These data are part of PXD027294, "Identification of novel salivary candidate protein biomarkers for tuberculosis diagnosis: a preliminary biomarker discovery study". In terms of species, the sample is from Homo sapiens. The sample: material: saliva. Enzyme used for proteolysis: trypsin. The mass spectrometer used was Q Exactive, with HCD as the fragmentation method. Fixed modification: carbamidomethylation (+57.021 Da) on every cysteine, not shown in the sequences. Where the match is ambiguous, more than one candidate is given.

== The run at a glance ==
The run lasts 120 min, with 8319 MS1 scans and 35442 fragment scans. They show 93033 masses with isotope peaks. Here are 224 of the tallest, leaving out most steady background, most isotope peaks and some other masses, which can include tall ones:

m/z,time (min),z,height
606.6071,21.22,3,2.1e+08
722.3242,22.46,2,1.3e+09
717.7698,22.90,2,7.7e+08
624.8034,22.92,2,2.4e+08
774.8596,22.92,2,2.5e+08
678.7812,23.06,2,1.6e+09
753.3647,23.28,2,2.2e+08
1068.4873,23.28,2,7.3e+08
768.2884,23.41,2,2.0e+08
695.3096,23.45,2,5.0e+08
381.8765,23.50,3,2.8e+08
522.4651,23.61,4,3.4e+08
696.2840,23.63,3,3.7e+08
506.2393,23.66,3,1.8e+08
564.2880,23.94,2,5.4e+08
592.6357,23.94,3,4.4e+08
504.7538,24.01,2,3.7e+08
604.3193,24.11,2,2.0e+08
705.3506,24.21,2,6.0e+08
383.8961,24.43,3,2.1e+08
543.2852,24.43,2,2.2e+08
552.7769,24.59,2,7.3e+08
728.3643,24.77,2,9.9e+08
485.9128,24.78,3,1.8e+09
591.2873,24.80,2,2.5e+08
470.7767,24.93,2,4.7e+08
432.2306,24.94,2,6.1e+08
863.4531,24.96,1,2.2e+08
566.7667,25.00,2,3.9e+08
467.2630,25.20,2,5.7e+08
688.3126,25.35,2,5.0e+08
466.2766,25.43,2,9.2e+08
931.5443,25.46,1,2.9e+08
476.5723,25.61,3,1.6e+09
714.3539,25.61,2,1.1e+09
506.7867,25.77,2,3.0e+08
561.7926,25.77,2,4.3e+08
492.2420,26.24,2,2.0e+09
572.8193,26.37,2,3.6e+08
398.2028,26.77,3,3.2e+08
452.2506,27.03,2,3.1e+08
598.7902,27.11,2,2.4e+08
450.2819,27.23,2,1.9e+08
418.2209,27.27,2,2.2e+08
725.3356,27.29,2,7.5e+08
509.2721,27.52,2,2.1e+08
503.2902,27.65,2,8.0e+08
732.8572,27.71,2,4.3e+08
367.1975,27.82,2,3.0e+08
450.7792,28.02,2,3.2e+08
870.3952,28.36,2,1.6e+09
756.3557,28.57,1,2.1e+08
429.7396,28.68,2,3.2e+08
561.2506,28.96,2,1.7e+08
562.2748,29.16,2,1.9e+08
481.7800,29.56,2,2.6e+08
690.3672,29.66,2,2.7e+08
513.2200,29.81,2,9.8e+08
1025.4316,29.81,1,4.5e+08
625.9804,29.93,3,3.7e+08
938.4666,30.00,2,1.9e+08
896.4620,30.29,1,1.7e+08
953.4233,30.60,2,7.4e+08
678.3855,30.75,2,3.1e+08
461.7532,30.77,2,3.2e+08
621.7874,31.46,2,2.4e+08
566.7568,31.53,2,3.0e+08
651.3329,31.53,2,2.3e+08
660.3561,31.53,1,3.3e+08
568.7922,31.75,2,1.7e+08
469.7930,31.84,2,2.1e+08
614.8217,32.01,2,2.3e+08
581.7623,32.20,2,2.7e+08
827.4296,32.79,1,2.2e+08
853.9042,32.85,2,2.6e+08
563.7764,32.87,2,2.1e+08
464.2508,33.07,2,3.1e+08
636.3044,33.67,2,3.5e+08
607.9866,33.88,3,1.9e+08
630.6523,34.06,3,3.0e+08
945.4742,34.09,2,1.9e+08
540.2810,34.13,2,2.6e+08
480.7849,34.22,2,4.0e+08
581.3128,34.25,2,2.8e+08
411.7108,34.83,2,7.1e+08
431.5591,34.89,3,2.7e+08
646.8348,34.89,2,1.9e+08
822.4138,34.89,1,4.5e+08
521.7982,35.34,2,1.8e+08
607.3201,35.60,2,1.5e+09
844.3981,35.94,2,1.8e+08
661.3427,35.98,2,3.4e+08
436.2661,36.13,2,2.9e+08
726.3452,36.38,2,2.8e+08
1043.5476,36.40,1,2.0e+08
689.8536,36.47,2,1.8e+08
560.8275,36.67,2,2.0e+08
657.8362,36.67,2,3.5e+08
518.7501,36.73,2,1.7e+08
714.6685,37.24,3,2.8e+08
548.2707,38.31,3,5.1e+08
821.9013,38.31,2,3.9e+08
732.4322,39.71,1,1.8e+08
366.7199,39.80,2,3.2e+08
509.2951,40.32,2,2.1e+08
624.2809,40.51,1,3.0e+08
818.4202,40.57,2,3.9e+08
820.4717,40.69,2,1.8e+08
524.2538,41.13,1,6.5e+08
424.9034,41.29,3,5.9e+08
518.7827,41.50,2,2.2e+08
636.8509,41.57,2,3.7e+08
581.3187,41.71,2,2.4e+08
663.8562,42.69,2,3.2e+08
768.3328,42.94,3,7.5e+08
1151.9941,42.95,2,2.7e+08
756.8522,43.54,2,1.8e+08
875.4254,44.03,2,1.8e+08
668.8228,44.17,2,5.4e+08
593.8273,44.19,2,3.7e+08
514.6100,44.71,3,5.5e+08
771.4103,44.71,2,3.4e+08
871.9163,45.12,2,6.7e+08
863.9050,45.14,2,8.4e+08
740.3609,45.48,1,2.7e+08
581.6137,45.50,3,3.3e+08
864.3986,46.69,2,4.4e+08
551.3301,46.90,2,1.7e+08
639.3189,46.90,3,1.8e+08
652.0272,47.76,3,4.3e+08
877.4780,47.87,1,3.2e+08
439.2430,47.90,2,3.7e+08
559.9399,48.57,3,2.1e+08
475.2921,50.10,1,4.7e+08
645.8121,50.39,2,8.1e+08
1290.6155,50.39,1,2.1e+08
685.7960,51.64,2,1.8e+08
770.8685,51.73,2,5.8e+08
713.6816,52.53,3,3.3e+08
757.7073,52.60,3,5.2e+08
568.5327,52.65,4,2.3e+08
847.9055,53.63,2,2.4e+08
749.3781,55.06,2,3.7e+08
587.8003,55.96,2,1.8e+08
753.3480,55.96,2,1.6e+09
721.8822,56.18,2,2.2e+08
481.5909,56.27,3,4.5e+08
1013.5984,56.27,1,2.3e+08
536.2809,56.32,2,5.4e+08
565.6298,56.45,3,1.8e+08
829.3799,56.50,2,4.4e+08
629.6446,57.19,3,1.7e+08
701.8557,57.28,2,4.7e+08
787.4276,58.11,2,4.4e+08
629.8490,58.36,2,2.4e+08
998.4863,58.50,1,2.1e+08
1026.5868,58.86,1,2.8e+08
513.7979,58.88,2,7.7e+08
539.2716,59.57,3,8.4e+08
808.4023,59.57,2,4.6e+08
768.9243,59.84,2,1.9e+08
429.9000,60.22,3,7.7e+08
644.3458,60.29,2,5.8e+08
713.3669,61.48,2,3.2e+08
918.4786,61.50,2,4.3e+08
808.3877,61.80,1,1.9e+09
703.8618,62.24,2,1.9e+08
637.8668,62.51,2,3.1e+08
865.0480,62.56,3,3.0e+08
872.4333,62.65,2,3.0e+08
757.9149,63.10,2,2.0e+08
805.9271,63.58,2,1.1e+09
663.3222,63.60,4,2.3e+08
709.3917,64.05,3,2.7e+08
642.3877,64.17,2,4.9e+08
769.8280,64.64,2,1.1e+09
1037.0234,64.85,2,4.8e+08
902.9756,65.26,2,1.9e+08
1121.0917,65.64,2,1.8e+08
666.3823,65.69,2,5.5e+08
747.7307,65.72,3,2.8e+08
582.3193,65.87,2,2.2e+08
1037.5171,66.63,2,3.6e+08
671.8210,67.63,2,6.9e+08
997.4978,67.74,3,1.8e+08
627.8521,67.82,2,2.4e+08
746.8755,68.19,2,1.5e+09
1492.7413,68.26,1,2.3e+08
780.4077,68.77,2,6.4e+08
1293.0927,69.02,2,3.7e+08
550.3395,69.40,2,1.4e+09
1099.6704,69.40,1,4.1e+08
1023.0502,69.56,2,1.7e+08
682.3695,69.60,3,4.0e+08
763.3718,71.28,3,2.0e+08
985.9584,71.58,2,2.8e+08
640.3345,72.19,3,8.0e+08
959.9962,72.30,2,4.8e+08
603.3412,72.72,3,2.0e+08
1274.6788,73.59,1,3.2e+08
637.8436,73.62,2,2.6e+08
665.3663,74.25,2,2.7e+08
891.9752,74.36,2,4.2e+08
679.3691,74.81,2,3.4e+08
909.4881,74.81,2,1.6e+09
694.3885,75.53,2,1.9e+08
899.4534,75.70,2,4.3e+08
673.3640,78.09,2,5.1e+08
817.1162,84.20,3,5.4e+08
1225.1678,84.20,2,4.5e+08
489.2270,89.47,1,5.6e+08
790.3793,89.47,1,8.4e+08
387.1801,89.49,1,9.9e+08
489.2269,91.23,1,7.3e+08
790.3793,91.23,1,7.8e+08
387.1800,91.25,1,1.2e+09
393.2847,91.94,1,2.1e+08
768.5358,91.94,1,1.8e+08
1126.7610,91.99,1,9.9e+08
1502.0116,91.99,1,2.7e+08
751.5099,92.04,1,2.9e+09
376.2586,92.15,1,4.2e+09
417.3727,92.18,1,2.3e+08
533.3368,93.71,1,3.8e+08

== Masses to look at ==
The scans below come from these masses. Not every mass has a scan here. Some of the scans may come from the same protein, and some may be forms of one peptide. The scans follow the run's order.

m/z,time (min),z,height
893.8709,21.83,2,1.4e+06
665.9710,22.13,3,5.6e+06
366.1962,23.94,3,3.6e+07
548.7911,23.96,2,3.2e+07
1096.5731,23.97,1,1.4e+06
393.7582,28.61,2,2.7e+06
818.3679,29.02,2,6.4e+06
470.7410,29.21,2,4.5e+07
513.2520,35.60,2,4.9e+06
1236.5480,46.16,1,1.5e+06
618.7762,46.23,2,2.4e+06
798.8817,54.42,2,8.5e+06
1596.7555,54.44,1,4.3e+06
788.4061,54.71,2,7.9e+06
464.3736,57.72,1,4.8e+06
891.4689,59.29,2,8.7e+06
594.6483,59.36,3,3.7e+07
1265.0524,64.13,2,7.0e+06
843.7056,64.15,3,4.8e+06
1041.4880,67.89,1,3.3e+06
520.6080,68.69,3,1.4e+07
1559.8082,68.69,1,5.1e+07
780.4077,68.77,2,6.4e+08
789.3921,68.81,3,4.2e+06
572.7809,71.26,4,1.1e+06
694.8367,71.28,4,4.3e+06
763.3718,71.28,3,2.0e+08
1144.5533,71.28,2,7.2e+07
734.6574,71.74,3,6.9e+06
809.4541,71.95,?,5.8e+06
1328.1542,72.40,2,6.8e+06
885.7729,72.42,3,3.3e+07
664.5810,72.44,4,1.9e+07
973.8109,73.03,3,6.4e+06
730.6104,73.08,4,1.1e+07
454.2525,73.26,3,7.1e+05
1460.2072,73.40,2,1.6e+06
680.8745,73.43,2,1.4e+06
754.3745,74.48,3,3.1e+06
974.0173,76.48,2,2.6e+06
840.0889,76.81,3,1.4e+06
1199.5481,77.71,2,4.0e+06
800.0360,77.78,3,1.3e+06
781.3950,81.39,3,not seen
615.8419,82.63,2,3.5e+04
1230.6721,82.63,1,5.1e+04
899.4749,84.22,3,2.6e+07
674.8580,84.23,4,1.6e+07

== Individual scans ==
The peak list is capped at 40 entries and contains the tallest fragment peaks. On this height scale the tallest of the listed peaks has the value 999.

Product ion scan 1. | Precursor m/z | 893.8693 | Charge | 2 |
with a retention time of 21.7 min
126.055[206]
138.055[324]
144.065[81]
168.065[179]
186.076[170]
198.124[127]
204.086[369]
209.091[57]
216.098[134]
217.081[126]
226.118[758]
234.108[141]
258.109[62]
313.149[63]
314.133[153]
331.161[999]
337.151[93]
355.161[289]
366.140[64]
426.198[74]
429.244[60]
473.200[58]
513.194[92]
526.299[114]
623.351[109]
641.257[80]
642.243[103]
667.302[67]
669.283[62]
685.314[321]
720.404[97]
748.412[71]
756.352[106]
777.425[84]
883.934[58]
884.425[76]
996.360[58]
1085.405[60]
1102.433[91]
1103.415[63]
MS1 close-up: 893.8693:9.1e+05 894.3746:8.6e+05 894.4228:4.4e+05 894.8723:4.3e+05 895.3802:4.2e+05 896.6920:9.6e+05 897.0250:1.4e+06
Peptide call: TADNAGEEGGEAPQEPQS
Estimated confidence: 90%
Protein: 14-3-3 protein sigma (SFN, P31947)
Identified fragments: y2 at 234.11, y3 at 331.16, y6 at 685.31, y7 at 756.35, b5 at 473.20, b12 at 1102.43, y2-H2O at 216.10, y2-NH3 at 217.08, y3-H2O at 313.15, y3-NH3 at 314.13, y6-H2O at 667.30, b6-NH3 at 513.19, b7-H2O at 641.26, b12-NH3 at 1085.41, int(PQ-CO) at 198.12, int(PQ) at 226.12, int(QE) at 258.11, int(PQE-H2O) at 337.15, int(PQE) at 355.16, int(EAPQ) at 426.20

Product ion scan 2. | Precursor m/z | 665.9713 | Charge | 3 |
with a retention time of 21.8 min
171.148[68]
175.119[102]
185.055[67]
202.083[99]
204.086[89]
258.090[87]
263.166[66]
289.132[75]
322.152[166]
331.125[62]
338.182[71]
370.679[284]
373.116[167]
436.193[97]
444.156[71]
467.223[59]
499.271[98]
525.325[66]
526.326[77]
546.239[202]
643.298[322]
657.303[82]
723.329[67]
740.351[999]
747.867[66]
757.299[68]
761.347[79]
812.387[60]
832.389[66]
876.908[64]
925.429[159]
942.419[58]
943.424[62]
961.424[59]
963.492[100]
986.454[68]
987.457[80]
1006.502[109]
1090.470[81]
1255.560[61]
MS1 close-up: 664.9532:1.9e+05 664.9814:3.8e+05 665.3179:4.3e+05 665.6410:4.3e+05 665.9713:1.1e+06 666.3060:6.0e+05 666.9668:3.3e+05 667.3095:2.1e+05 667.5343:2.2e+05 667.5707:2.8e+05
Peptide call: SNEEGSEEKGPEVR(+0.98)EYR
Estimated confidence: 35%
Protein: 14-3-3 protein sigma (SFN, P31947), if the peptide is right
Identified fragments: y1 at 175.12, y2 at 338.18, y3 at 467.22, y8 at 1006.50, y12 2+ at 740.35, b2 at 202.08, b3 at 331.13, b2-NH3 at 185.06

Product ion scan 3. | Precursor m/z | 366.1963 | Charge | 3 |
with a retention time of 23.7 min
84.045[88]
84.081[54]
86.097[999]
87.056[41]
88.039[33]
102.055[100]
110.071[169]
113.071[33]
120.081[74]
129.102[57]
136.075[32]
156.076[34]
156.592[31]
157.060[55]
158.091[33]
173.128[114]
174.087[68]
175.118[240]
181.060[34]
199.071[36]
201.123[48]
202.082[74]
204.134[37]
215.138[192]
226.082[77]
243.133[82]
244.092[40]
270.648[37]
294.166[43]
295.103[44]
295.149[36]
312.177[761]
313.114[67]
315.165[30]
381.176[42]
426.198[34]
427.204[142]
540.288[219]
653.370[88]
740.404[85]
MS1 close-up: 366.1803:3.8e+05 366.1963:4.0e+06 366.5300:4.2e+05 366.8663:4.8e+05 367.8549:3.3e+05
Peptide call: LENSLLDHR
Estimated confidence: 99%
Protein: Carbonic anhydrase 6 (CA6, P23280)
Identified fragments: y1 at 175.12, y2 at 312.18, y2 2+ at 156.59, y3 at 427.20, y4 at 540.29, y4 2+ at 270.65, y5 at 653.37, y6 at 740.40, b2 at 243.13, y1-NH3 at 158.09, y2-H2O at 294.17, y2-NH3 at 295.15, b4-H2O at 426.20, a2 at 215.14, int(SL-CO) at 173.13, int(NS-CO) at 174.09, int(SL) at 201.12, int(NS) at 202.08, int(EN-H2O) at 226.08, int(EN) at 244.09, int(NSL) at 315.17, imm(E-H2O) at 84.05, imm(L/I) at 86.10, imm(N) at 87.06, imm(D) at 88.04, imm(E) at 102.06, imm(H) at 110.07

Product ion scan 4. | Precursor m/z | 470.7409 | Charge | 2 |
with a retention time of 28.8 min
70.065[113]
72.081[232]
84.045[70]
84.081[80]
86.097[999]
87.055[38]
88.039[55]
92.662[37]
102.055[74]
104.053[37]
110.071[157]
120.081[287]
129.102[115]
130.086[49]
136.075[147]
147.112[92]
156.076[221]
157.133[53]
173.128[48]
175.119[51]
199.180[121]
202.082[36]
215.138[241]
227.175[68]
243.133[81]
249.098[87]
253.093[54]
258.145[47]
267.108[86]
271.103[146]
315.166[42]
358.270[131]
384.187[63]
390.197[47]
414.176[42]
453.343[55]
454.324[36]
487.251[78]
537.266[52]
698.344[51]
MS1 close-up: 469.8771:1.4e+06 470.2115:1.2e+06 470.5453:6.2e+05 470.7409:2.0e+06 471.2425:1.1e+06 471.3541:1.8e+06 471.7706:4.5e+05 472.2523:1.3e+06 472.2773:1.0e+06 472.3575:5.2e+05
Compared with scan 3, the neutral mass is about 156.10 Da lighter. Recurring here: scan 3's b2. Moved by the same mass: that scan's y2 to 156.08 (y1 here), y3 to 271.10 (y2 here), y4 to 384.19 (y3 here).
Peptide call: LENSLLDH
Estimated confidence: 95%
Protein: Carbonic anhydrase 6 (CA6, P23280)
Identified fragments: y1 at 156.08, y2 at 271.10, y3 at 384.19, y6 at 698.34, b2 at 243.13, y2-H2O at 253.09, a2 at 215.14, int(LL-CO) at 199.18, int(NS) at 202.08, int(LL) at 227.18, int(NSL) at 315.17, imm(E-H2O) at 84.05, imm(L/I) at 86.10, imm(N) at 87.06, imm(D) at 88.04, imm(E) at 102.06, imm(H) at 110.07

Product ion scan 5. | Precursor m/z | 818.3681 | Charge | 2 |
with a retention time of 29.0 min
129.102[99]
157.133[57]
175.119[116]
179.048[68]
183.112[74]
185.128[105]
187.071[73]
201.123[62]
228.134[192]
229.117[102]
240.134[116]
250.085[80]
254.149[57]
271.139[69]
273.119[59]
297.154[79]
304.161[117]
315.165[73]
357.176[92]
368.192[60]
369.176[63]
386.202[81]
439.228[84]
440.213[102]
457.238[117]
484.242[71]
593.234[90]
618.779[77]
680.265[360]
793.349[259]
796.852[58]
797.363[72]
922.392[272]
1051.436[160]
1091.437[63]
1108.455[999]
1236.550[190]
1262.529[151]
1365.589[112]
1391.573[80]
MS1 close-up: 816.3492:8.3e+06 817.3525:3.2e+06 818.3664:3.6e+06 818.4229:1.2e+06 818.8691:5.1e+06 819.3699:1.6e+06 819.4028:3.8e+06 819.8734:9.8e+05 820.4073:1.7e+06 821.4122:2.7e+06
Peptide call: (+43.01)-GAVEKGEELSCEER
Estimated confidence: 55%
Not ruled out: GAVEK(+43.01)GEELSCEER, 30%
Positional isomers that this scan does not fully resolve.
Protein: 14-3-3 protein sigma (SFN, P31947)
Identified fragments for the first candidate: y1 at 175.12, y2 at 304.16, y4 at 593.23, y5 at 680.27, y6 at 793.35, y7 at 922.39, y8 at 1051.44, y9 at 1108.46, y10 at 1236.55, y10 2+ at 618.78, y11 at 1365.59, b3 at 271.14, y9-NH3 at 1091.44, int(LS-H2O) at 183.11, int(GE) at 187.07, int(LS) at 201.12, int(VE) at 229.12, int(EKG-H2O) at 297.15, int(EKG) at 315.17

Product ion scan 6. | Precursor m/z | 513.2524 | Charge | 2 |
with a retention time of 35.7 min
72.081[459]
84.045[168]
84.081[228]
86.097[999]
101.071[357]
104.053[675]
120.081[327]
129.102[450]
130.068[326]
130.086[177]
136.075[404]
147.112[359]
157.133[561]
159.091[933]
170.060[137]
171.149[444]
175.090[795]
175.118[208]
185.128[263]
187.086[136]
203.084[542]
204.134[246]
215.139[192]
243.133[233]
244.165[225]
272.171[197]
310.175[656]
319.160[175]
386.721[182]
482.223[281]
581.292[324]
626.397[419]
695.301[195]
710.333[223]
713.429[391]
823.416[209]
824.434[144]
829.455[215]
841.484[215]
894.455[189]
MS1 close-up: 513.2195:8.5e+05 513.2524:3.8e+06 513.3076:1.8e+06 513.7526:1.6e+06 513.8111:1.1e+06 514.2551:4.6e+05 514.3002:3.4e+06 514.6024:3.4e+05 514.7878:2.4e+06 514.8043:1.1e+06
Peptide call: MALEVGDYK
Estimated confidence: 99%
Protein: Cadherin-1 (CDH1, P12830)
Identified fragments: y1 at 147.11, y2 at 310.18, y4 at 482.22, y5 at 581.29, y6 at 710.33, y7 at 823.42, y8 at 894.46, b2 at 203.08, y1-H2O at 129.10, y1-NH3 at 130.09, a2 at 175.09, int(AL-CO) at 157.13, int(AL) at 185.13, int(LE-CO) at 215.14, int(LE) at 243.13, imm(V) at 72.08, imm(E-H2O) at 84.05, imm(K-NH3) at 84.08, imm(L/I) at 86.10, imm(M) at 104.05, imm(Y) at 136.08

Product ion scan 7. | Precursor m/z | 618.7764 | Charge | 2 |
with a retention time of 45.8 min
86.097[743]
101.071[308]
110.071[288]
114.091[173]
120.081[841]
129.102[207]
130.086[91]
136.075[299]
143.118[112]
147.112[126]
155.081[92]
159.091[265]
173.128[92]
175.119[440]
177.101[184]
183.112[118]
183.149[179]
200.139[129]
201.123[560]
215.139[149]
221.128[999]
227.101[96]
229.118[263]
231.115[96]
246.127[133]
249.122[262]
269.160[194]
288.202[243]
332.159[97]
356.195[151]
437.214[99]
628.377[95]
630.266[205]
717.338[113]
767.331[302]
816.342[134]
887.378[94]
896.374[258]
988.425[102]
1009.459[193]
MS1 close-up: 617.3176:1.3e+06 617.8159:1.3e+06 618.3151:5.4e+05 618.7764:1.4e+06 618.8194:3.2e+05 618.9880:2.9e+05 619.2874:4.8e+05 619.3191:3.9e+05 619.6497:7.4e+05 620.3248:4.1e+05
Peptide call: TFTAWCNSHL
Estimated confidence: 99%
Protein: Alpha-actinin-4 (ACTN4, O43707) (or a close relative)
Identified fragments: y2 at 269.16, y3 at 356.20, y5 at 630.27, y6 at 816.34, y7 at 887.38, y8 at 988.43, b2 at 249.12, y1-H2O at 114.09, b2-H2O at 231.12, b3-H2O at 332.16, a2 at 221.13, imm(L/I) at 86.10, imm(H) at 110.07, imm(F) at 120.08, imm(W) at 159.09

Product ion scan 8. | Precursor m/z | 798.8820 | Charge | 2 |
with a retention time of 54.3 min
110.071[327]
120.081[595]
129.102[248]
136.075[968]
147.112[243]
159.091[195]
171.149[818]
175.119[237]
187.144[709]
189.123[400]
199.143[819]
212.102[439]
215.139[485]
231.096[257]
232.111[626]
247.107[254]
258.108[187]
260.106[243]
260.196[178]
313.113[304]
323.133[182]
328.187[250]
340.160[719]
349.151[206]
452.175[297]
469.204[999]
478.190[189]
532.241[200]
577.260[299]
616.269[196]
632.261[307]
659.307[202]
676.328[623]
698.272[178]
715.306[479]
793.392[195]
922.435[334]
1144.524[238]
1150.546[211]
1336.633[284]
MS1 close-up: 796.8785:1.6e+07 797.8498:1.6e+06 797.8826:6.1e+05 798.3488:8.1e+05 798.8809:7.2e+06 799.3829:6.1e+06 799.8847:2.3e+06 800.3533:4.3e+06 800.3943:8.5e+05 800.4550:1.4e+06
Peptide call: VVESNFPNQEYTLG
Estimated confidence: 85%
Protein: Carbonic anhydrase 6 (CA6, P23280)
Identified fragments: y2 at 189.12, b2 at 199.14, b3 at 328.19, b6 at 676.33, b10 at 1144.52, b6-NH3 at 659.31, a2 at 171.15, int(PNQ) at 340.16, int(SNF) at 349.15, int(PNQE) at 469.20, int(ESNF) at 478.19, int(PNQEY) at 632.26, imm(F) at 120.08, imm(Y) at 136.08

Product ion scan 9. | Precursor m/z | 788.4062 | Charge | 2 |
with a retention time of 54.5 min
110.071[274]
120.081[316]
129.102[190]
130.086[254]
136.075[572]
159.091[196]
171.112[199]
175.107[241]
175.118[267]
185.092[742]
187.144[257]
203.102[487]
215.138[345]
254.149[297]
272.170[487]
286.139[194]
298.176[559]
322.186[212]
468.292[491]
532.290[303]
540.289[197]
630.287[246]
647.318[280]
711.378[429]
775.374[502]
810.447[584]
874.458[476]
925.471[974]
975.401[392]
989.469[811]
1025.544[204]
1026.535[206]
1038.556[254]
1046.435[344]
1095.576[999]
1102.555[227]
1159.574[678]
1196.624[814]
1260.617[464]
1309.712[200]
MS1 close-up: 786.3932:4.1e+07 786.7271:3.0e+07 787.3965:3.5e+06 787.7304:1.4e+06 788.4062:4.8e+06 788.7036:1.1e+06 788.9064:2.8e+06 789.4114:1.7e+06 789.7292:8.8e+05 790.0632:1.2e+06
Peptide call: TTLTGLDVQDM(+15.99)LPR
Estimated confidence: 99%
Protein: Carbonic anhydrase 6 (CA6, P23280)
Identified fragments: y1 at 175.12, y2 at 272.17, y4 at 532.29, y5 at 647.32, y6 at 775.37, y8 at 989.47, y9 at 1102.56, y10 at 1159.57, y11 at 1260.62, b2 at 203.10, y4-CH4SO at 468.29, y5-NH3 at 630.29, y6-CH4SO at 711.38, y7-CH4SO at 810.45, y8-CH4SO at 925.47, y9-CH4SO at 1038.56, y10-CH4SO at 1095.58, y11-CH4SO at 1196.62, y12-CH4SO at 1309.71, b2-H2O at 185.09, b3-H2O at 298.18, a2 at 175.11, int(GL) at 171.11, int(TL-CO) at 187.14, int(TL) at 215.14, int(GLD) at 286.14

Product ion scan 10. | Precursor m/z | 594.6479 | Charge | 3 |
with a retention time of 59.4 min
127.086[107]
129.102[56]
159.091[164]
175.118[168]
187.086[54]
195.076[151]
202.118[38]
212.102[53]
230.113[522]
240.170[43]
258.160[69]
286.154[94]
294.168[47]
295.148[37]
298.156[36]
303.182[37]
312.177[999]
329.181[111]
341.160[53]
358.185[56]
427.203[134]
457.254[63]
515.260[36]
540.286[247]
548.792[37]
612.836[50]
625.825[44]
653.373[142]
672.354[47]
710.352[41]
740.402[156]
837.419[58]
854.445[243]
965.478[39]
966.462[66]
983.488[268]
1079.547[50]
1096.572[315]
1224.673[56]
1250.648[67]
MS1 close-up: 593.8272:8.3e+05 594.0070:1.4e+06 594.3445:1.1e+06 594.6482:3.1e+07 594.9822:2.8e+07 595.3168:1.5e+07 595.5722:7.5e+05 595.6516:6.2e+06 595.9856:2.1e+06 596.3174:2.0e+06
Compared with scan 3, the neutral mass is about 685.35 Da heavier. Shared peaks include that scan's y1, y2, y3, y4, y5 and y6.
Peptide call: TQVWK(+43.01)LENSLLDHR
Estimated confidence: 85%
Protein: Carbonic anhydrase 6 (CA6, P23280)
Identified fragments: y1 at 175.12, y2 at 312.18, y3 at 427.20, y4 at 540.29, y5 at 653.37, y6 at 740.40, y7 at 854.45, y8 at 983.49, y9 at 1096.57, y9 2+ at 548.79, b2 at 230.11, b3 at 329.18, b4 at 515.26, y2-H2O at 294.17, y2-NH3 at 295.15, y7-NH3 at 837.42, y8-H2O at 965.48, y8-NH3 at 966.46, y9-NH3 at 1079.55, y10-NH3 at 1250.65, y10-NH3 2+ at 625.83, b2-H2O at 212.10, a2 at 202.12, int(VW-CO) at 258.16, int(VW) at 286.15, int(WK(+43.01)) at 358.19, int(VWK(+43.01)) at 457.25, imm(W) at 159.09

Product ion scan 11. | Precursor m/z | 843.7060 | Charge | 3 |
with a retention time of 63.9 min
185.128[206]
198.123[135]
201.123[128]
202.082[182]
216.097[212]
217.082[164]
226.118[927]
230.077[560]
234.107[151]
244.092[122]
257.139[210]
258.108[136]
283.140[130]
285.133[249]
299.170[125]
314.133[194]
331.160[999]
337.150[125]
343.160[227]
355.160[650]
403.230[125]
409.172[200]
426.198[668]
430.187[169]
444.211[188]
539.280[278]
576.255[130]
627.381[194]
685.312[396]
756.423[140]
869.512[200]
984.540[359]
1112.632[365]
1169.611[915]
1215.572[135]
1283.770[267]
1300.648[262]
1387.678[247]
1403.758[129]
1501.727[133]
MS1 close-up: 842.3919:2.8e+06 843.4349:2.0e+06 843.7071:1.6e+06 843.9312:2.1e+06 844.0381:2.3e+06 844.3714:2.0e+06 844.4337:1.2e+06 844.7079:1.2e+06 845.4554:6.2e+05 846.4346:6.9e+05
Compared with scan 1, the neutral mass is about 742.37 Da heavier. The peaks in common include scan 1's y2, y3 and y6. Moved by the same mass: that scan's b5 to 1215.57 (b11 here).
Peptide call: DNLTLWTADNAGEEGGEAPQEPQS
Estimated confidence: 90%
Protein: 14-3-3 protein sigma (SFN, P31947)
Identified fragments: y2 at 234.11, y3 at 331.16, y6 at 685.31, b2 at 230.08, b3 at 343.16, b4 at 444.21, b11 at 1215.57, y2-H2O at 216.10, y2-NH3 at 217.08, y3-NH3 at 314.13, b4-H2O at 426.20, b5-H2O at 539.28, a2 at 202.08, int(EGG) at 244.09, int(AGE) at 258.11, int(PQE-H2O) at 337.15, int(PQE) at 355.16

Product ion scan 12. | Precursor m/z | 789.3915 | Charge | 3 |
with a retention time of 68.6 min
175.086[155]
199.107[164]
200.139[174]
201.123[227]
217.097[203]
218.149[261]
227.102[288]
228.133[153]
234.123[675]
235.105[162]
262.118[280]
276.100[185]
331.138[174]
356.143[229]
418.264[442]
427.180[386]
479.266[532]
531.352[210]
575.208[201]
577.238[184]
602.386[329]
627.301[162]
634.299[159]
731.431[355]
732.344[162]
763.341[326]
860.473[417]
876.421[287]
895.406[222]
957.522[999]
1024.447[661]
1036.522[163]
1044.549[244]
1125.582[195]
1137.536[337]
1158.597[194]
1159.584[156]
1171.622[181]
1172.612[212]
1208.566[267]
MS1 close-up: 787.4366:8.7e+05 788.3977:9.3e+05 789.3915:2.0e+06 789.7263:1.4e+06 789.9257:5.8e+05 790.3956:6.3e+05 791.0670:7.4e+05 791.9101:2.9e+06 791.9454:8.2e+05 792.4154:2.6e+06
Peptide call: NFSVFHYEIANSPEEAISLAK
Estimated confidence: 99%
Protein: 14-3-3 protein sigma (SFN, P31947)
Identified fragments: y2 at 218.15, y4 at 418.26, y5 at 531.35, y6 at 602.39, y7 at 731.43, y8 at 860.47, y9 at 957.52, y9 2+ at 479.27, y10 at 1044.55, y11 at 1158.60, b2 at 262.12, b6 at 732.34, b7 at 895.41, b8 at 1024.45, b9 at 1137.54, b10 at 1208.57, y2-H2O at 200.14, y2-NH3 at 201.12, b3-H2O at 331.14, a2 at 234.12, int(PE-CO) at 199.11, int(FS-H2O) at 217.10, int(PE) at 227.10, int(FS) at 235.11, int(PEE) at 356.14, int(PEEA) at 427.18, int(FHYE) at 577.24, int(PEEAIS) at 627.30

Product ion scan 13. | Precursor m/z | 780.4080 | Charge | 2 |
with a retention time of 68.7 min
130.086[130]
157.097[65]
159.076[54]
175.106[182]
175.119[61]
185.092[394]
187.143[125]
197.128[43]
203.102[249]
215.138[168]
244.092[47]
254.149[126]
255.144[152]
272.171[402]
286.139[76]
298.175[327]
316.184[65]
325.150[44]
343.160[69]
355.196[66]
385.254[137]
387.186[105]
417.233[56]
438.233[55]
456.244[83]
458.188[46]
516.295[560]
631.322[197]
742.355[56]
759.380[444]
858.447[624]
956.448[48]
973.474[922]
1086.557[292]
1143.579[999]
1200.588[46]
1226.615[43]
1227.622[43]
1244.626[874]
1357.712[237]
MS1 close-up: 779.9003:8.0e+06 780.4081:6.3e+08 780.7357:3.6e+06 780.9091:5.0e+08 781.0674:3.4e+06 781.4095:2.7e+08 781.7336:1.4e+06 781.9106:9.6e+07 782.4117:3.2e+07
Compared with scan 9, the neutral mass is about 16.00 Da lighter. Recurring here: that scan's b2, y1 and y2. Moved by the same mass: scan 9's y4 to 516.30, y5 to 631.32, y6 to 759.38, y8 to 973.47, y9 to 1086.56.
Peptide call: TTLTGLDVQDMLPR
Estimated confidence: 99%
Protein: Carbonic anhydrase 6 (CA6, P23280)
Identified fragments: y1 at 175.12, y2 at 272.17, y3 at 385.25, y4 at 516.30, y5 at 631.32, y6 at 759.38, y7 at 858.45, y8 at 973.47, y9 at 1086.56, y10 at 1143.58, y11 at 1244.63, y12 at 1357.71, b2 at 203.10, b3 at 316.18, b4 at 417.23, y2-NH3 at 255.14, y6-NH3 at 742.36, y8-NH3 at 956.45, y11-H2O at 1226.62, b2-H2O at 185.09, b3-H2O at 298.18, b5-H2O at 456.24, a2 at 175.11, int(TG) at 159.08, int(TL-CO) at 187.14, int(TL-H2O) at 197.13, int(TL) at 215.14, int(QD) at 244.09, int(GLD) at 286.14, int(DVQ) at 343.16, int(TGLD) at 387.19, int(DVQD) at 458.19, y11-H2O 13C at 1227.62

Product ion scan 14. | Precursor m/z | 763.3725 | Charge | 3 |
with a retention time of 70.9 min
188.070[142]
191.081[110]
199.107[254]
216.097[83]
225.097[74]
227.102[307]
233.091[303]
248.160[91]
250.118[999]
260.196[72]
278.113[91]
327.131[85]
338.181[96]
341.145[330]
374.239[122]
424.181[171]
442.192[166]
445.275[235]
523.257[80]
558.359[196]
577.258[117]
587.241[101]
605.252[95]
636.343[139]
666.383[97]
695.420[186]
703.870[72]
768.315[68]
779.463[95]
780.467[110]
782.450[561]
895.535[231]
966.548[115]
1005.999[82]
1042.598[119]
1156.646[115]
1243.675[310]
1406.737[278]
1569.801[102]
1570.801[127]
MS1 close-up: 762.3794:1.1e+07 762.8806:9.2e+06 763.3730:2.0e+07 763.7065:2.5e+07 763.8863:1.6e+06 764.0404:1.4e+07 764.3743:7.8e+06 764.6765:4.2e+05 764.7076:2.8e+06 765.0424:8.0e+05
Peptide call: NYPENTYYSNFISHLANIK
Estimated confidence: 99%
Protein: Carbonic anhydrase 6 (CA6, P23280)
Identified fragments: y2 at 260.20, y3 at 374.24, y4 at 445.28, y5 at 558.36, y6 at 695.42, y7 at 782.45, y8 at 895.54, y9 at 1042.60, y10 at 1156.65, y11 at 1243.68, y12 at 1406.74, y12 2+ at 703.87, y13 at 1569.80, y17 2+ at 1006.00, b2 at 278.11, a2 at 250.12, int(PE-CO) at 199.11, int(NT) at 216.10, int(SH) at 225.10, int(PE) at 227.10, int(YY) at 327.13, int(ISH) at 338.18, int(PEN) at 341.15, int(PENT) at 442.19, int(PENTY) at 605.25, int(PENTYY) at 768.32, y13 13C at 1570.80

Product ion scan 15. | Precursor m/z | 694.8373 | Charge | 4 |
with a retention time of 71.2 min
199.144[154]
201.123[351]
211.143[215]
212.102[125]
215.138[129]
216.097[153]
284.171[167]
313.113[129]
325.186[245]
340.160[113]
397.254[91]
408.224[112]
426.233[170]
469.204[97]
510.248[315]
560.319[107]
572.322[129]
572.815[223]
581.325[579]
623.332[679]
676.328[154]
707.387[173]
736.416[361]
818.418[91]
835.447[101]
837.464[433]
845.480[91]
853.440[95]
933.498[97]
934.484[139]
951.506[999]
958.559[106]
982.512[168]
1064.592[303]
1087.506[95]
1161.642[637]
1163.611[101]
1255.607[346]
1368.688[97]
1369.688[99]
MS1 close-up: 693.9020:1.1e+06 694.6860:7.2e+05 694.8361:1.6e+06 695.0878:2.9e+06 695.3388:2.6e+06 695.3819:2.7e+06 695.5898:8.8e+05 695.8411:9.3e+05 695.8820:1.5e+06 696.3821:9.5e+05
Relative to scan 8, the neutral mass is about 1179.57 Da heavier. Recurring here: scan 8's b2 and b6. Moved by the same mass: that scan's y2 to 1368.69 (y11 here).
Peptide call: VVESNFPNQEYTLGSEFQFYLHK
Estimated confidence: 90%
Protein: Carbonic anhydrase 6 (CA6, P23280)
Identified fragments: y2 at 284.17, y3 at 397.25, y4 at 560.32, y5 at 707.39, y6 at 835.45, y7 at 982.51, y10 at 1255.61, y11 at 1368.69, b2 at 199.14, b6 at 676.33, y6-NH3 at 818.42, y11 13C at 1369.69
Looks chimeric with: EVPLNTIIFMGR (2+, m/z 695.38): y4 at 510.25, y5 at 623.33, y6 at 736.42, y7 at 837.46, y8 at 951.51, y9 at 1064.59, y10 at 1161.64

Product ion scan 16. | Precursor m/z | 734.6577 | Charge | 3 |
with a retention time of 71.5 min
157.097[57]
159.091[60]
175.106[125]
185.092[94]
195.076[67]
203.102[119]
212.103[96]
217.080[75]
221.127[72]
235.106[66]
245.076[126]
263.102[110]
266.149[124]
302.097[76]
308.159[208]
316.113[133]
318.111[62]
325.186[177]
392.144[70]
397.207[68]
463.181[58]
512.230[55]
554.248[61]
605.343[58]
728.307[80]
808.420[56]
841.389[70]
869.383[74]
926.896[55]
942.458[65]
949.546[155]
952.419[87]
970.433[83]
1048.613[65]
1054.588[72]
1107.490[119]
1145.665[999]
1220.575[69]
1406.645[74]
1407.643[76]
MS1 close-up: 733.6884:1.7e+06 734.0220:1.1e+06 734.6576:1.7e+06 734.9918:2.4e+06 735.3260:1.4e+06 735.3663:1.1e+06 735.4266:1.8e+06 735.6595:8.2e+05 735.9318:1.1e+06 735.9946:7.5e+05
Peptide call: TTFDEAMADLHT(+27.99)LSEDSYK
Estimated confidence: 90%
Protein: 14-3-3 protein sigma (SFN, P31947)
Identified fragments: y3 at 397.21, y4 at 512.23, y6 at 728.31, y7 at 841.39, y8 at 970.43, y9 at 1107.49, y9 2+ at 554.25, y10 at 1220.58, y12 at 1406.65, y15 2+ at 869.38, y16 2+ at 926.90, b2 at 203.10, y8-H2O at 952.42, b2-H2O at 185.09, a2 at 175.11, int(DEA) at 316.11, int(MAD) at 318.11, int(FDE) at 392.14, int(FDEA) at 463.18, y12 13C at 1407.64

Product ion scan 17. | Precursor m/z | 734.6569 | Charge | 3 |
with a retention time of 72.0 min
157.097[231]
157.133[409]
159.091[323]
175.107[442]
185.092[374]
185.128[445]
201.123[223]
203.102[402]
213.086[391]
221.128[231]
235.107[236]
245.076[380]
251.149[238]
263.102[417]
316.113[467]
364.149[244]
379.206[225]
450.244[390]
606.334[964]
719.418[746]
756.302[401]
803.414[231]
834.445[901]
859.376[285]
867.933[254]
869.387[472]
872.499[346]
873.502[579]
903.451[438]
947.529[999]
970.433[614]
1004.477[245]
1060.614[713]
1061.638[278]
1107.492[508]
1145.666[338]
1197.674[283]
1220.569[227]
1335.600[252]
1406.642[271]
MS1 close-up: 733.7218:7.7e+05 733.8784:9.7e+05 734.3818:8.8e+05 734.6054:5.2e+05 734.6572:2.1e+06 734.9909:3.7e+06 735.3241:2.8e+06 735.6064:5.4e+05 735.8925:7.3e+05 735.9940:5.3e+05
Peptide call: TTFDEAMADLHTLS(+27.99)EDSYK
Estimated confidence: 20%
Not ruled out: TTFDEAMADLHTLSEDS(+27.99)YK, 20%
Positional isomers that this scan does not fully resolve.
Protein: 14-3-3 protein sigma (SFN, P31947), if the peptide is right
Identified fragments for the first candidate: y6 at 756.30, y7 at 869.39, y8 at 970.43, y9 at 1107.49, y10 at 1220.57, y11 at 1335.60, y12 at 1406.64, b2 at 203.10, b2-H2O at 185.09, a2 at 175.11, int(DEA) at 316.11, int(TFD) at 364.15

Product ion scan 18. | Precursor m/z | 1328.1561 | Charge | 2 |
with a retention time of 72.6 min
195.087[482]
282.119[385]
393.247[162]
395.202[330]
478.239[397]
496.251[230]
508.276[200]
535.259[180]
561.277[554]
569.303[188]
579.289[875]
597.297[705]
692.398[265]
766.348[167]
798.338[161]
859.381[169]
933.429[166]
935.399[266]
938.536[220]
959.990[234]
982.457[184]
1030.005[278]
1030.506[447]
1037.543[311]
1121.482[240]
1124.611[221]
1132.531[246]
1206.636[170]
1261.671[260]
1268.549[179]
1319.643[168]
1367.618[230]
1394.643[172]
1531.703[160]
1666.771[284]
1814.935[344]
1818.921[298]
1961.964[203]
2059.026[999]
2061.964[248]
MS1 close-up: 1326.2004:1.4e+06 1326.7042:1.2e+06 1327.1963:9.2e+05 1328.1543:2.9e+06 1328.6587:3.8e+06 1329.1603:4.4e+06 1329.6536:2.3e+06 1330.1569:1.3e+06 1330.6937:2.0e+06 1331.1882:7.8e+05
Peptide call: HGSLTTPPCTENVHWFVLADFVK
Estimated confidence: 99%
Protein: Carbonic anhydrase 6 (CA6, P23280)
Identified fragments: y3 at 393.25, y4 at 508.28, y6 at 692.40, y8 at 938.54, y9 at 1124.61, y10 at 1261.67, y16 at 1961.96, y17 at 2059.03, y17 2+ at 1030.01, b2 at 195.09, b3 at 282.12, b4 at 395.20, b5 at 496.25, b6 at 597.30, b13 at 1394.64, b14 at 1531.70, b14 2+ at 766.35, b15 2+ at 859.38, b17 2+ at 982.46, b5-H2O at 478.24, b6-H2O at 579.29, b9-H2O at 933.43, a6 at 569.30, parent-NH3 2+ at 1319.64, y17 2+ 13C at 1030.51

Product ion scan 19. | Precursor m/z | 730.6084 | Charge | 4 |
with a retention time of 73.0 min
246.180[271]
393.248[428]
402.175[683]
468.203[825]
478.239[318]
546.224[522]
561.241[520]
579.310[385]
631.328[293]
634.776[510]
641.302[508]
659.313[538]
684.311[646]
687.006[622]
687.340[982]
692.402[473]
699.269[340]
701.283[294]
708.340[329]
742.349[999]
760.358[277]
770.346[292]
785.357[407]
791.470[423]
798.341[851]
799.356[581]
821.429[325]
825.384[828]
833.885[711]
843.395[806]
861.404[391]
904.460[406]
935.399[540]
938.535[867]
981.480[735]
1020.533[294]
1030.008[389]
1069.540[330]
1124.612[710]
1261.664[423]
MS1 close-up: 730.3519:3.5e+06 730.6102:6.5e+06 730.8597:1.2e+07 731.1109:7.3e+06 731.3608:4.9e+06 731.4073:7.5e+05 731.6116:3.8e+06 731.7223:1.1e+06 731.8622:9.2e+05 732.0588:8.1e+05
Against scan 18, the neutral mass is about 264.11 Da heavier. Shared peaks include scan 18's y3, y6, y8, y9, y10 and y17 2+. Shifted by that mass: scan 18's b3 to 546.22 (b5 here), b4 to 659.31 (b6 here), b5 to 760.36 (b7 here), b6 to 861.40 (b8 here).
Peptide call: TYHGSLTTPPCTENVHWFVLADFVK
Estimated confidence: 99%
Protein: Carbonic anhydrase 6 (CA6, P23280)
Identified fragments: y2 at 246.18, y3 at 393.25, y5 at 579.31, y6 at 692.40, y7 at 791.47, y8 at 938.54, y9 at 1124.61, y10 at 1261.66, y10 2+ at 631.33, y16 2+ at 981.48, y17 2+ at 1030.01, y17 3+ at 687.01, b3 at 402.18, b5 at 546.22, b6 at 659.31, b7 at 760.36, b8 at 861.40, b6-H2O at 641.30, b7-H2O at 742.35, b8-H2O at 843.40, int(PPCTEN) at 699.27, y17 3+ 13C at 687.34

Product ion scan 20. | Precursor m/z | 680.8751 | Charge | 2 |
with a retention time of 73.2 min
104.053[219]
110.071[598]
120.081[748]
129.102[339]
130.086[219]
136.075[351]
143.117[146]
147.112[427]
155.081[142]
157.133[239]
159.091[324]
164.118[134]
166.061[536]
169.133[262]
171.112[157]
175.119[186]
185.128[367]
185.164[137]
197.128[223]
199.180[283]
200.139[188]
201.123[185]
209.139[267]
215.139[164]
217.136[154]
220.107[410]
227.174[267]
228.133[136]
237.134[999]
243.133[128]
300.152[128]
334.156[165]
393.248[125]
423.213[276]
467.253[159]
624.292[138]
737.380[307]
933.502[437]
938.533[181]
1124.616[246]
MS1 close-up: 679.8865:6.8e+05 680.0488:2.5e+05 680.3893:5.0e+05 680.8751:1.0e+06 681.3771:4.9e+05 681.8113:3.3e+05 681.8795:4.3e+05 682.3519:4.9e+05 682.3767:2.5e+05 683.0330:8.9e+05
Relative to scan 18, this peptide measures about 1294.56 Da lighter. Shared peaks include scan 18's y3, y8 and y9. Moved by the same mass: scan 18's b14 to 237.13 (b2 here).
Peptide call: VHWFVLADFVK
Estimated confidence: 70%
Protein: Carbonic anhydrase 6 (CA6, P23280), if the peptide is right
Identified fragments: y1 at 147.11, y3 at 393.25, y8 at 938.53, y9 at 1124.62, b2 at 237.13, b3 at 423.21, y1-H2O at 129.10, y1-NH3 at 130.09, a2 at 209.14, int(LAD) at 300.15, imm(H) at 110.07, imm(F) at 120.08, imm(W) at 159.09

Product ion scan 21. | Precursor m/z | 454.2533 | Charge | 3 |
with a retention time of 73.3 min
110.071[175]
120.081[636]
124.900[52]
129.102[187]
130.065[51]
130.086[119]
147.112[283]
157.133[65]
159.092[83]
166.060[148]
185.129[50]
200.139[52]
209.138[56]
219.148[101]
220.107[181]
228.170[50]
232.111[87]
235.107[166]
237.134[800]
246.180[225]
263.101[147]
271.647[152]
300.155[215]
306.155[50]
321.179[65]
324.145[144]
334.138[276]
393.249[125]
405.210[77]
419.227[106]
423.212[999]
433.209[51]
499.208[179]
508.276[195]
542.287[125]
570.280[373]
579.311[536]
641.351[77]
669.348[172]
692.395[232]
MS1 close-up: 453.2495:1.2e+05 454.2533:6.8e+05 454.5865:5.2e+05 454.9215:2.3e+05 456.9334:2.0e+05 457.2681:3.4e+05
Compared with scan 18, the neutral mass is about 1294.56 Da lighter. Recurring here: that scan's y3, y4 and y6.
Peptide call: VHWFVLADFVK
Estimated confidence: 99%
Protein: Carbonic anhydrase 6 (CA6, P23280)
Identified fragments: y1 at 147.11, y2 at 246.18, y3 at 393.25, y4 at 508.28, y5 at 579.31, y6 at 692.40, b2 at 237.13, b3 at 423.21, b4 at 570.28, b5 at 669.35, y1-H2O at 129.10, y1-NH3 at 130.09, y2-H2O at 228.17, a2 at 209.14, a4 at 542.29, a5 at 641.35, int(LA-CO) at 157.13, int(LA) at 185.13, int(DF-CO) at 235.11, int(DF) at 263.10, int(LAD) at 300.16, int(HW) at 324.15, int(ADF) at 334.14, int(ADFV) at 433.21, imm(H) at 110.07, imm(F) at 120.08, imm(W) at 159.09

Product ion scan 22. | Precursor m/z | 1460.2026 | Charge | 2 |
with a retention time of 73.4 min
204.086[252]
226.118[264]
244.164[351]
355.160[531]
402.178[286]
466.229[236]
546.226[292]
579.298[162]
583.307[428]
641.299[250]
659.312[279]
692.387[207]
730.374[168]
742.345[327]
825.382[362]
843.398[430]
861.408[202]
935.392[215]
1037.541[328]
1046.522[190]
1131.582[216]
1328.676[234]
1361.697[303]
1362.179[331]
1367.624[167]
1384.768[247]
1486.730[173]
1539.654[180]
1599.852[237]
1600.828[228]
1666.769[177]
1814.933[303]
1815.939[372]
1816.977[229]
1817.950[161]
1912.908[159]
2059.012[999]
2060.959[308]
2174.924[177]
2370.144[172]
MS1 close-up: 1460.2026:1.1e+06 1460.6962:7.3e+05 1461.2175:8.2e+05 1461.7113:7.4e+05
The same neutral mass as scan 19, at another charge and at about the same time. Shared peaks include scan 19's b3, b5, b6, b8 and y6.
Peptide call: TYHGSLTTPPCTENVHWFVLADFVK
Estimated confidence: 60%
Protein: Carbonic anhydrase 6 (CA6, P23280), if the peptide is right
Identified fragments: y6 at 692.39, y17 at 2059.01, b3 at 402.18, b5 at 546.23, b6 at 659.31, b8 at 861.41, b6-H2O at 641.30, b7-H2O at 742.35, b8-H2O at 843.40

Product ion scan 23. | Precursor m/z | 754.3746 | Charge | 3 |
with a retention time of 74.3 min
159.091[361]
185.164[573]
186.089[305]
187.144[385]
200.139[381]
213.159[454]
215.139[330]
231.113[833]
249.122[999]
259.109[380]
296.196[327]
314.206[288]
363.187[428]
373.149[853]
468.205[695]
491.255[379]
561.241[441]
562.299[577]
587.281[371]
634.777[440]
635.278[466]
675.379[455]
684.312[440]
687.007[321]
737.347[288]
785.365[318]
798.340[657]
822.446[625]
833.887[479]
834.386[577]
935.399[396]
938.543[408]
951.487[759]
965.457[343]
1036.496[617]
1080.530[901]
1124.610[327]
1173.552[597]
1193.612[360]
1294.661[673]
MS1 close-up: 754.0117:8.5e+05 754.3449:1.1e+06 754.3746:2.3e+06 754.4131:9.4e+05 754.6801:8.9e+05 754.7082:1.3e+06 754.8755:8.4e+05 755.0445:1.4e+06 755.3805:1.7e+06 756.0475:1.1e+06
Compared with scan 18, the neutral mass is about 394.20 Da lighter. The peaks in common include that scan's y8 and y9. Moved by the same mass, divided by the ion's charge: scan 18's b17 2+ to 785.37 (b13 2+ here).
Peptide call: TTPPCTENVHWFVLADFVK
Estimated confidence: 60%
Protein: Carbonic anhydrase 6 (CA6, P23280), if the peptide is right
Identified fragments: y8 at 938.54, y9 at 1124.61, y17 3+ at 687.01, y18 2+ at 1080.53, b13 2+ at 785.37, y4-NH3 at 491.26, y6-NH3 at 675.38, imm(W) at 159.09

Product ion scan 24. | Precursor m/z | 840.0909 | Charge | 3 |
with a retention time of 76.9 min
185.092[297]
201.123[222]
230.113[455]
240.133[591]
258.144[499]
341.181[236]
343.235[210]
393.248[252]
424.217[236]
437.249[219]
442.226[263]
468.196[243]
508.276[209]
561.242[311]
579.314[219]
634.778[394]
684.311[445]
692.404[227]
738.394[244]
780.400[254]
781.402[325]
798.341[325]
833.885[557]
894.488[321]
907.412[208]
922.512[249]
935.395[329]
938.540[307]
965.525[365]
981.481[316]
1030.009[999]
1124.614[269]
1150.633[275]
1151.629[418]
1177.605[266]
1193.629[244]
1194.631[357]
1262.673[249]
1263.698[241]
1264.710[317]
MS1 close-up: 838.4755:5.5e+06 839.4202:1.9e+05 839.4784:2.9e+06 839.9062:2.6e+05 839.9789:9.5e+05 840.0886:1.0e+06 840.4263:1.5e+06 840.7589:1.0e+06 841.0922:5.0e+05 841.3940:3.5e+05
Compared with scan 18, this peptide measures about 137.05 Da lighter. Recurring here: that scan's y3, y4, y6, y8, y9 and y17 2+.
Peptide call: GSLTTPPCTENVHWFVLADFVK
Estimated confidence: 90%
Protein: Carbonic anhydrase 6 (CA6, P23280)
Identified fragments: y3 at 393.25, y4 at 508.28, y5 at 579.31, y6 at 692.40, y8 at 938.54, y9 at 1124.61, y16 2+ at 981.48, y17 2+ at 1030.01, b3 at 258.14, b3-H2O at 240.13, b4-H2O at 341.18, b5-H2O at 442.23

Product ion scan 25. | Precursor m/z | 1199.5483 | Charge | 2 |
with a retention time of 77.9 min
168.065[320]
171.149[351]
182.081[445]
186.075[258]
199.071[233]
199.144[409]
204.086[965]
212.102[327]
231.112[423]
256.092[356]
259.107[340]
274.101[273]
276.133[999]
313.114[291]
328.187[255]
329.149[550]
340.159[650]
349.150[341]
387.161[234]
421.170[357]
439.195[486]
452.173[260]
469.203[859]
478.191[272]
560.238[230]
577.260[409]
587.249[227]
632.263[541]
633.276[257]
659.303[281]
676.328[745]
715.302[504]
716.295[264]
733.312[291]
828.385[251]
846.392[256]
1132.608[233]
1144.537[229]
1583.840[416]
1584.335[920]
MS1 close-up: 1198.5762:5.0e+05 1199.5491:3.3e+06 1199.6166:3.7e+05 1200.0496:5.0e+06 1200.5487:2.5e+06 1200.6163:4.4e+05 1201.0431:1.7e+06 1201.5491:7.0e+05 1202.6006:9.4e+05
Compared with scan 15, this peptide measures about 378.24 Da lighter. Recurring here: that scan's b2 and b6. Moved by the same mass: scan 15's y4 to 182.08 (y1 here), y5 to 329.15 (y2 here).
Peptide call: VVESNFPNQEYTLGSEFQFY
Estimated confidence: 90%
Protein: Carbonic anhydrase 6 (CA6, P23280)
Identified fragments: y1 at 182.08, y2 at 329.15, y5 at 733.31, b2 at 199.14, b3 at 328.19, b6 at 676.33, y3-H2O at 439.20, y4-NH3 at 587.25, y5-H2O at 715.30, y5-NH3 at 716.30, b6-NH3 at 659.30, a2 at 171.15, int(GSE-H2O) at 256.09, int(GSE) at 274.10, int(PNQ) at 340.16, int(SNF) at 349.15, int(QEY) at 421.17, int(PNQE) at 469.20, int(ESNF) at 478.19, int(PNQEY) at 632.26

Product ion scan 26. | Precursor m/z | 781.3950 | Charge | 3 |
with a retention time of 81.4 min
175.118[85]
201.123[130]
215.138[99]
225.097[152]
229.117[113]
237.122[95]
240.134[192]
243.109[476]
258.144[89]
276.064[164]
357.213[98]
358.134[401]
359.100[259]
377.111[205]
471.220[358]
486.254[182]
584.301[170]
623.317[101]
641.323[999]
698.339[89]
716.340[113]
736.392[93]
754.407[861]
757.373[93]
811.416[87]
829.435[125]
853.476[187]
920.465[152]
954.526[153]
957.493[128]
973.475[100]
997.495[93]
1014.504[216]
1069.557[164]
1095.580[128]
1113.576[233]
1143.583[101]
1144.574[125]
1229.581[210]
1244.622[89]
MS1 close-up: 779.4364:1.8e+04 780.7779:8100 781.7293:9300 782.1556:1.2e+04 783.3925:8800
Peptide call: EKVETELQGVCDTVLGLLDSH
Estimated confidence: 90%
Protein: 14-3-3 protein sigma (SFN, P31947)
Identified fragments: y2 at 243.11, y3 at 358.13, y4 at 471.22, y5 at 584.30, y6 at 641.32, y7 at 754.41, y8 at 853.48, y9 at 954.53, y10 at 1069.56, y11 at 1229.58, y14 2+ at 757.37, b2 at 258.14, b3 at 357.21, b4 at 486.25, b6 at 716.34, b7 at 829.44, b8 at 957.49, b9 at 1014.50, b10 at 1113.58, y2-H2O at 225.10, y6-H2O at 623.32, y7-H2O at 736.39, b2-H2O at 240.13, b6-H2O at 698.34, b7-H2O at 811.42, b9-NH3 at 997.50, b10-H2O at 1095.58, int(TV) at 201.12, int(VE) at 229.12, int(CD) at 276.06, int(CDT-H2O) at 359.10, int(CDT) at 377.11

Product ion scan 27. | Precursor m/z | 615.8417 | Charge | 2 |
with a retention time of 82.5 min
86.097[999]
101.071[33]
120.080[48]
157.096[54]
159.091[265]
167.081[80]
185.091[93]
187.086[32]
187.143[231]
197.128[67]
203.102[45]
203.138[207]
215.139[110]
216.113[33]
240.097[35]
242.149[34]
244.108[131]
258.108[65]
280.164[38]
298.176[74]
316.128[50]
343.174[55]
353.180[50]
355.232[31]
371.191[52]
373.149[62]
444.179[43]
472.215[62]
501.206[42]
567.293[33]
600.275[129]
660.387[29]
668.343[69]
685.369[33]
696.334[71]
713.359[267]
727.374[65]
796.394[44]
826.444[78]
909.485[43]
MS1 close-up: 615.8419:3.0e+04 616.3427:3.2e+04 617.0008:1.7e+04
Peptide call: VGWEQLLTTIA
Estimated confidence: 99%
Protein: Alpha-actinin-4 (ACTN4, O43707) (or a close relative)
Identified fragments: y2 at 203.14, b2 at 157.10, b3 at 343.17, b4 at 472.22, b5 at 600.28, b6 at 713.36, b7 at 826.44, b6-NH3 at 696.33, b8-H2O at 909.49, a6 at 685.37, int(TT-H2O) at 185.09, int(LT-CO) at 187.14, int(LT-H2O) at 197.13, int(TT) at 203.10, int(LT) at 215.14, int(GW-CO) at 216.11, int(EQ-H2O) at 240.10, int(QL) at 242.15, int(GW) at 244.11, int(EQ) at 258.11, int(WE) at 316.13, int(EQL-H2O) at 353.18, int(QLL) at 355.23, int(EQL) at 371.19, int(GWE) at 373.15, int(GWEQ) at 501.21, imm(L/I) at 86.10, imm(Q) at 101.07, imm(W) at 159.09

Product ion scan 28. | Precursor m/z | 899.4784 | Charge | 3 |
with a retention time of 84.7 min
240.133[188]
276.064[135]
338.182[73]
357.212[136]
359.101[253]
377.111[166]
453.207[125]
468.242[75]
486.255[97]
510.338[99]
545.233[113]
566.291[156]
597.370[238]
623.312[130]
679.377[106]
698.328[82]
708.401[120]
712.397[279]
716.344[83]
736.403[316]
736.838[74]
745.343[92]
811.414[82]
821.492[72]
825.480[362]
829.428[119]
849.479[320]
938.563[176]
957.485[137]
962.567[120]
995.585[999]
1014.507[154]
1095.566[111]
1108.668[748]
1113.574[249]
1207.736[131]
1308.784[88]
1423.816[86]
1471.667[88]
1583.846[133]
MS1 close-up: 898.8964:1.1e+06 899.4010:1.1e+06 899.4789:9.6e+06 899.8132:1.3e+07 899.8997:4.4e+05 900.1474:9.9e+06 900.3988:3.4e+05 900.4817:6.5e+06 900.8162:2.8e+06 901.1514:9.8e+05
Against scan 26, the neutral mass is about 354.25 Da heavier. Recurring here: scan 26's b3, b4, b6, b7, b8, b9 and b10. Moved by the same mass: scan 26's y2 to 597.37 (y5 here), y3 to 712.40 (y6 here), y4 to 825.48 (y7 here), y5 to 938.56 (y8 here), y6 to 995.59 (y9 here).
Peptide call: EKVETELQGVCDTVLGLLDSHLIK
Estimated confidence: 99%
Protein: 14-3-3 protein sigma (SFN, P31947)
Identified fragments: y4 at 510.34, y5 at 597.37, y6 at 712.40, y7 at 825.48, y8 at 938.56, y9 at 995.59, y10 at 1108.67, y11 at 1207.74, y12 at 1308.78, y13 at 1423.82, y14 at 1583.85, b3 at 357.21, b4 at 486.26, b6 at 716.34, b7 at 829.43, b8 at 957.49, b9 at 1014.51, b10 at 1113.57, b13 2+ at 745.34, b2-H2O at 240.13, b4-H2O at 468.24, b6-H2O at 698.33, b7-H2O at 811.41, b10-H2O at 1095.57, b13-H2O at 1471.67, int(CD) at 276.06, int(SHL) at 338.18, int(CDT-H2O) at 359.10, int(CDT) at 377.11, int(LDSH) at 453.21

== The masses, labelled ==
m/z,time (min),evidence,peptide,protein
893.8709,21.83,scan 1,TADNAGEEGGEAPQEPQS,SFN
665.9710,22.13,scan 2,SNEEGSEEKGPEVR(+0.98)EYR (only a guess),"SFN, if the peptide is right"
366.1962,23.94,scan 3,LENSLLDHR,CA6
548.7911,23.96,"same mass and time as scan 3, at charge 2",LENSLLDHR,CA6
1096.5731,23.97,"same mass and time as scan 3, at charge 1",LENSLLDHR,CA6
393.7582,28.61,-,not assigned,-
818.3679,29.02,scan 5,(+43.01)-GAVEKGEELSCEER (site uncertain),SFN
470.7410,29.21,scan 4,LENSLLDH,CA6
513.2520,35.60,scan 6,MALEVGDYK,CDH1
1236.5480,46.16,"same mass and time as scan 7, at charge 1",TFTAWCNSHL,ACTN4 (or a close relative)
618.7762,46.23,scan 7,TFTAWCNSHL,ACTN4 (or a close relative)
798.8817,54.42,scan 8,VVESNFPNQEYTLG,CA6
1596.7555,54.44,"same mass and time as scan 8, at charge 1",VVESNFPNQEYTLG,CA6
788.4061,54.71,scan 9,TTLTGLDVQDM(+15.99)LPR,CA6
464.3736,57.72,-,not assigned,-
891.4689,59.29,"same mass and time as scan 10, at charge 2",TQVWK(+43.01)LENSLLDHR,CA6
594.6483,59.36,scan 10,TQVWK(+43.01)LENSLLDHR,CA6
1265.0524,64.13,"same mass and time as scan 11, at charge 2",DNLTLWTADNAGEEGGEAPQEPQS,SFN
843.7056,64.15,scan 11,DNLTLWTADNAGEEGGEAPQEPQS,SFN
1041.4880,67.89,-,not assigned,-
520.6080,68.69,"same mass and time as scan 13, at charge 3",TTLTGLDVQDMLPR,CA6
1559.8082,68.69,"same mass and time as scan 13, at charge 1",TTLTGLDVQDMLPR,CA6
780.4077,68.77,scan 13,TTLTGLDVQDMLPR,CA6
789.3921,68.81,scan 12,NFSVFHYEIANSPEEAISLAK,SFN
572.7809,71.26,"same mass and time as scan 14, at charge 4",NYPENTYYSNFISHLANIK,CA6
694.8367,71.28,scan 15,VVESNFPNQEYTLGSEFQFYLHK,CA6
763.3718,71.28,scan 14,NYPENTYYSNFISHLANIK,CA6
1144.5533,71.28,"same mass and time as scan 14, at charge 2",NYPENTYYSNFISHLANIK,CA6
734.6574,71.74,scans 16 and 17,TTFDEAMADLHT(+27.99)LSEDSYK,SFN
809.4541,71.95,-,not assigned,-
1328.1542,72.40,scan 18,HGSLTTPPCTENVHWFVLADFVK,CA6
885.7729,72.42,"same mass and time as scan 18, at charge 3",HGSLTTPPCTENVHWFVLADFVK,CA6
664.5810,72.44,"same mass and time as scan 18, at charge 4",HGSLTTPPCTENVHWFVLADFVK,CA6
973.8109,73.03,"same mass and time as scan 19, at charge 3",TYHGSLTTPPCTENVHWFVLADFVK,CA6
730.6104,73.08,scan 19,TYHGSLTTPPCTENVHWFVLADFVK,CA6
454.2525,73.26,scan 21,VHWFVLADFVK,CA6
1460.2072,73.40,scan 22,TYHGSLTTPPCTENVHWFVLADFVK (uncertain),"CA6, if the peptide is right"
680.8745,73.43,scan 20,VHWFVLADFVK (uncertain),"CA6, if the peptide is right"
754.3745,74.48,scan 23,TTPPCTENVHWFVLADFVK (uncertain),"CA6, if the peptide is right"
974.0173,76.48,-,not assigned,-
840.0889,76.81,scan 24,GSLTTPPCTENVHWFVLADFVK,CA6
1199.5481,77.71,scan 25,VVESNFPNQEYTLGSEFQFY,CA6
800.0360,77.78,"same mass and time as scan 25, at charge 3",VVESNFPNQEYTLGSEFQFY,CA6
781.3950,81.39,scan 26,EKVETELQGVCDTVLGLLDSH,SFN
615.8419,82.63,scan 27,VGWEQLLTTIA,ACTN4 (or a close relative)
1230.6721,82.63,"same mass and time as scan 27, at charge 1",VGWEQLLTTIA,ACTN4 (or a close relative)
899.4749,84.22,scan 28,EKVETELQGVCDTVLGLLDSHLIK,SFN
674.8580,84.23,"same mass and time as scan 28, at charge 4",EKVETELQGVCDTVLGLLDSHLIK,SFN

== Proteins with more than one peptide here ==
- Scans 1, 5, 11, 12, 16, 26 and 28: 7 peptides of 14-3-3 protein sigma (SFN, P31947). These scans cover residues 28-41, 86-109, 175-214 and 225-248 of its 248 residues. Scans 2 and 17 may belong here too.
- Scans 3, 4, 8, 9, 10, 13, 14, 15, 18, 19, 21, 24 and 25: 12 peptides of Carbonic anhydrase 6 (CA6, P23280). These scans cover residues 170-188, 194-207, 214-238, 242-255 and 273-295 of its 308 residues. Scans 20, 22 and 23 may belong here too.
- Scans 7 and 27: 2 peptides of Alpha-actinin-4 (ACTN4, O43707). These scans cover residues 55-64 and 734-744 of its 911 residues. Each could also come from a close relative.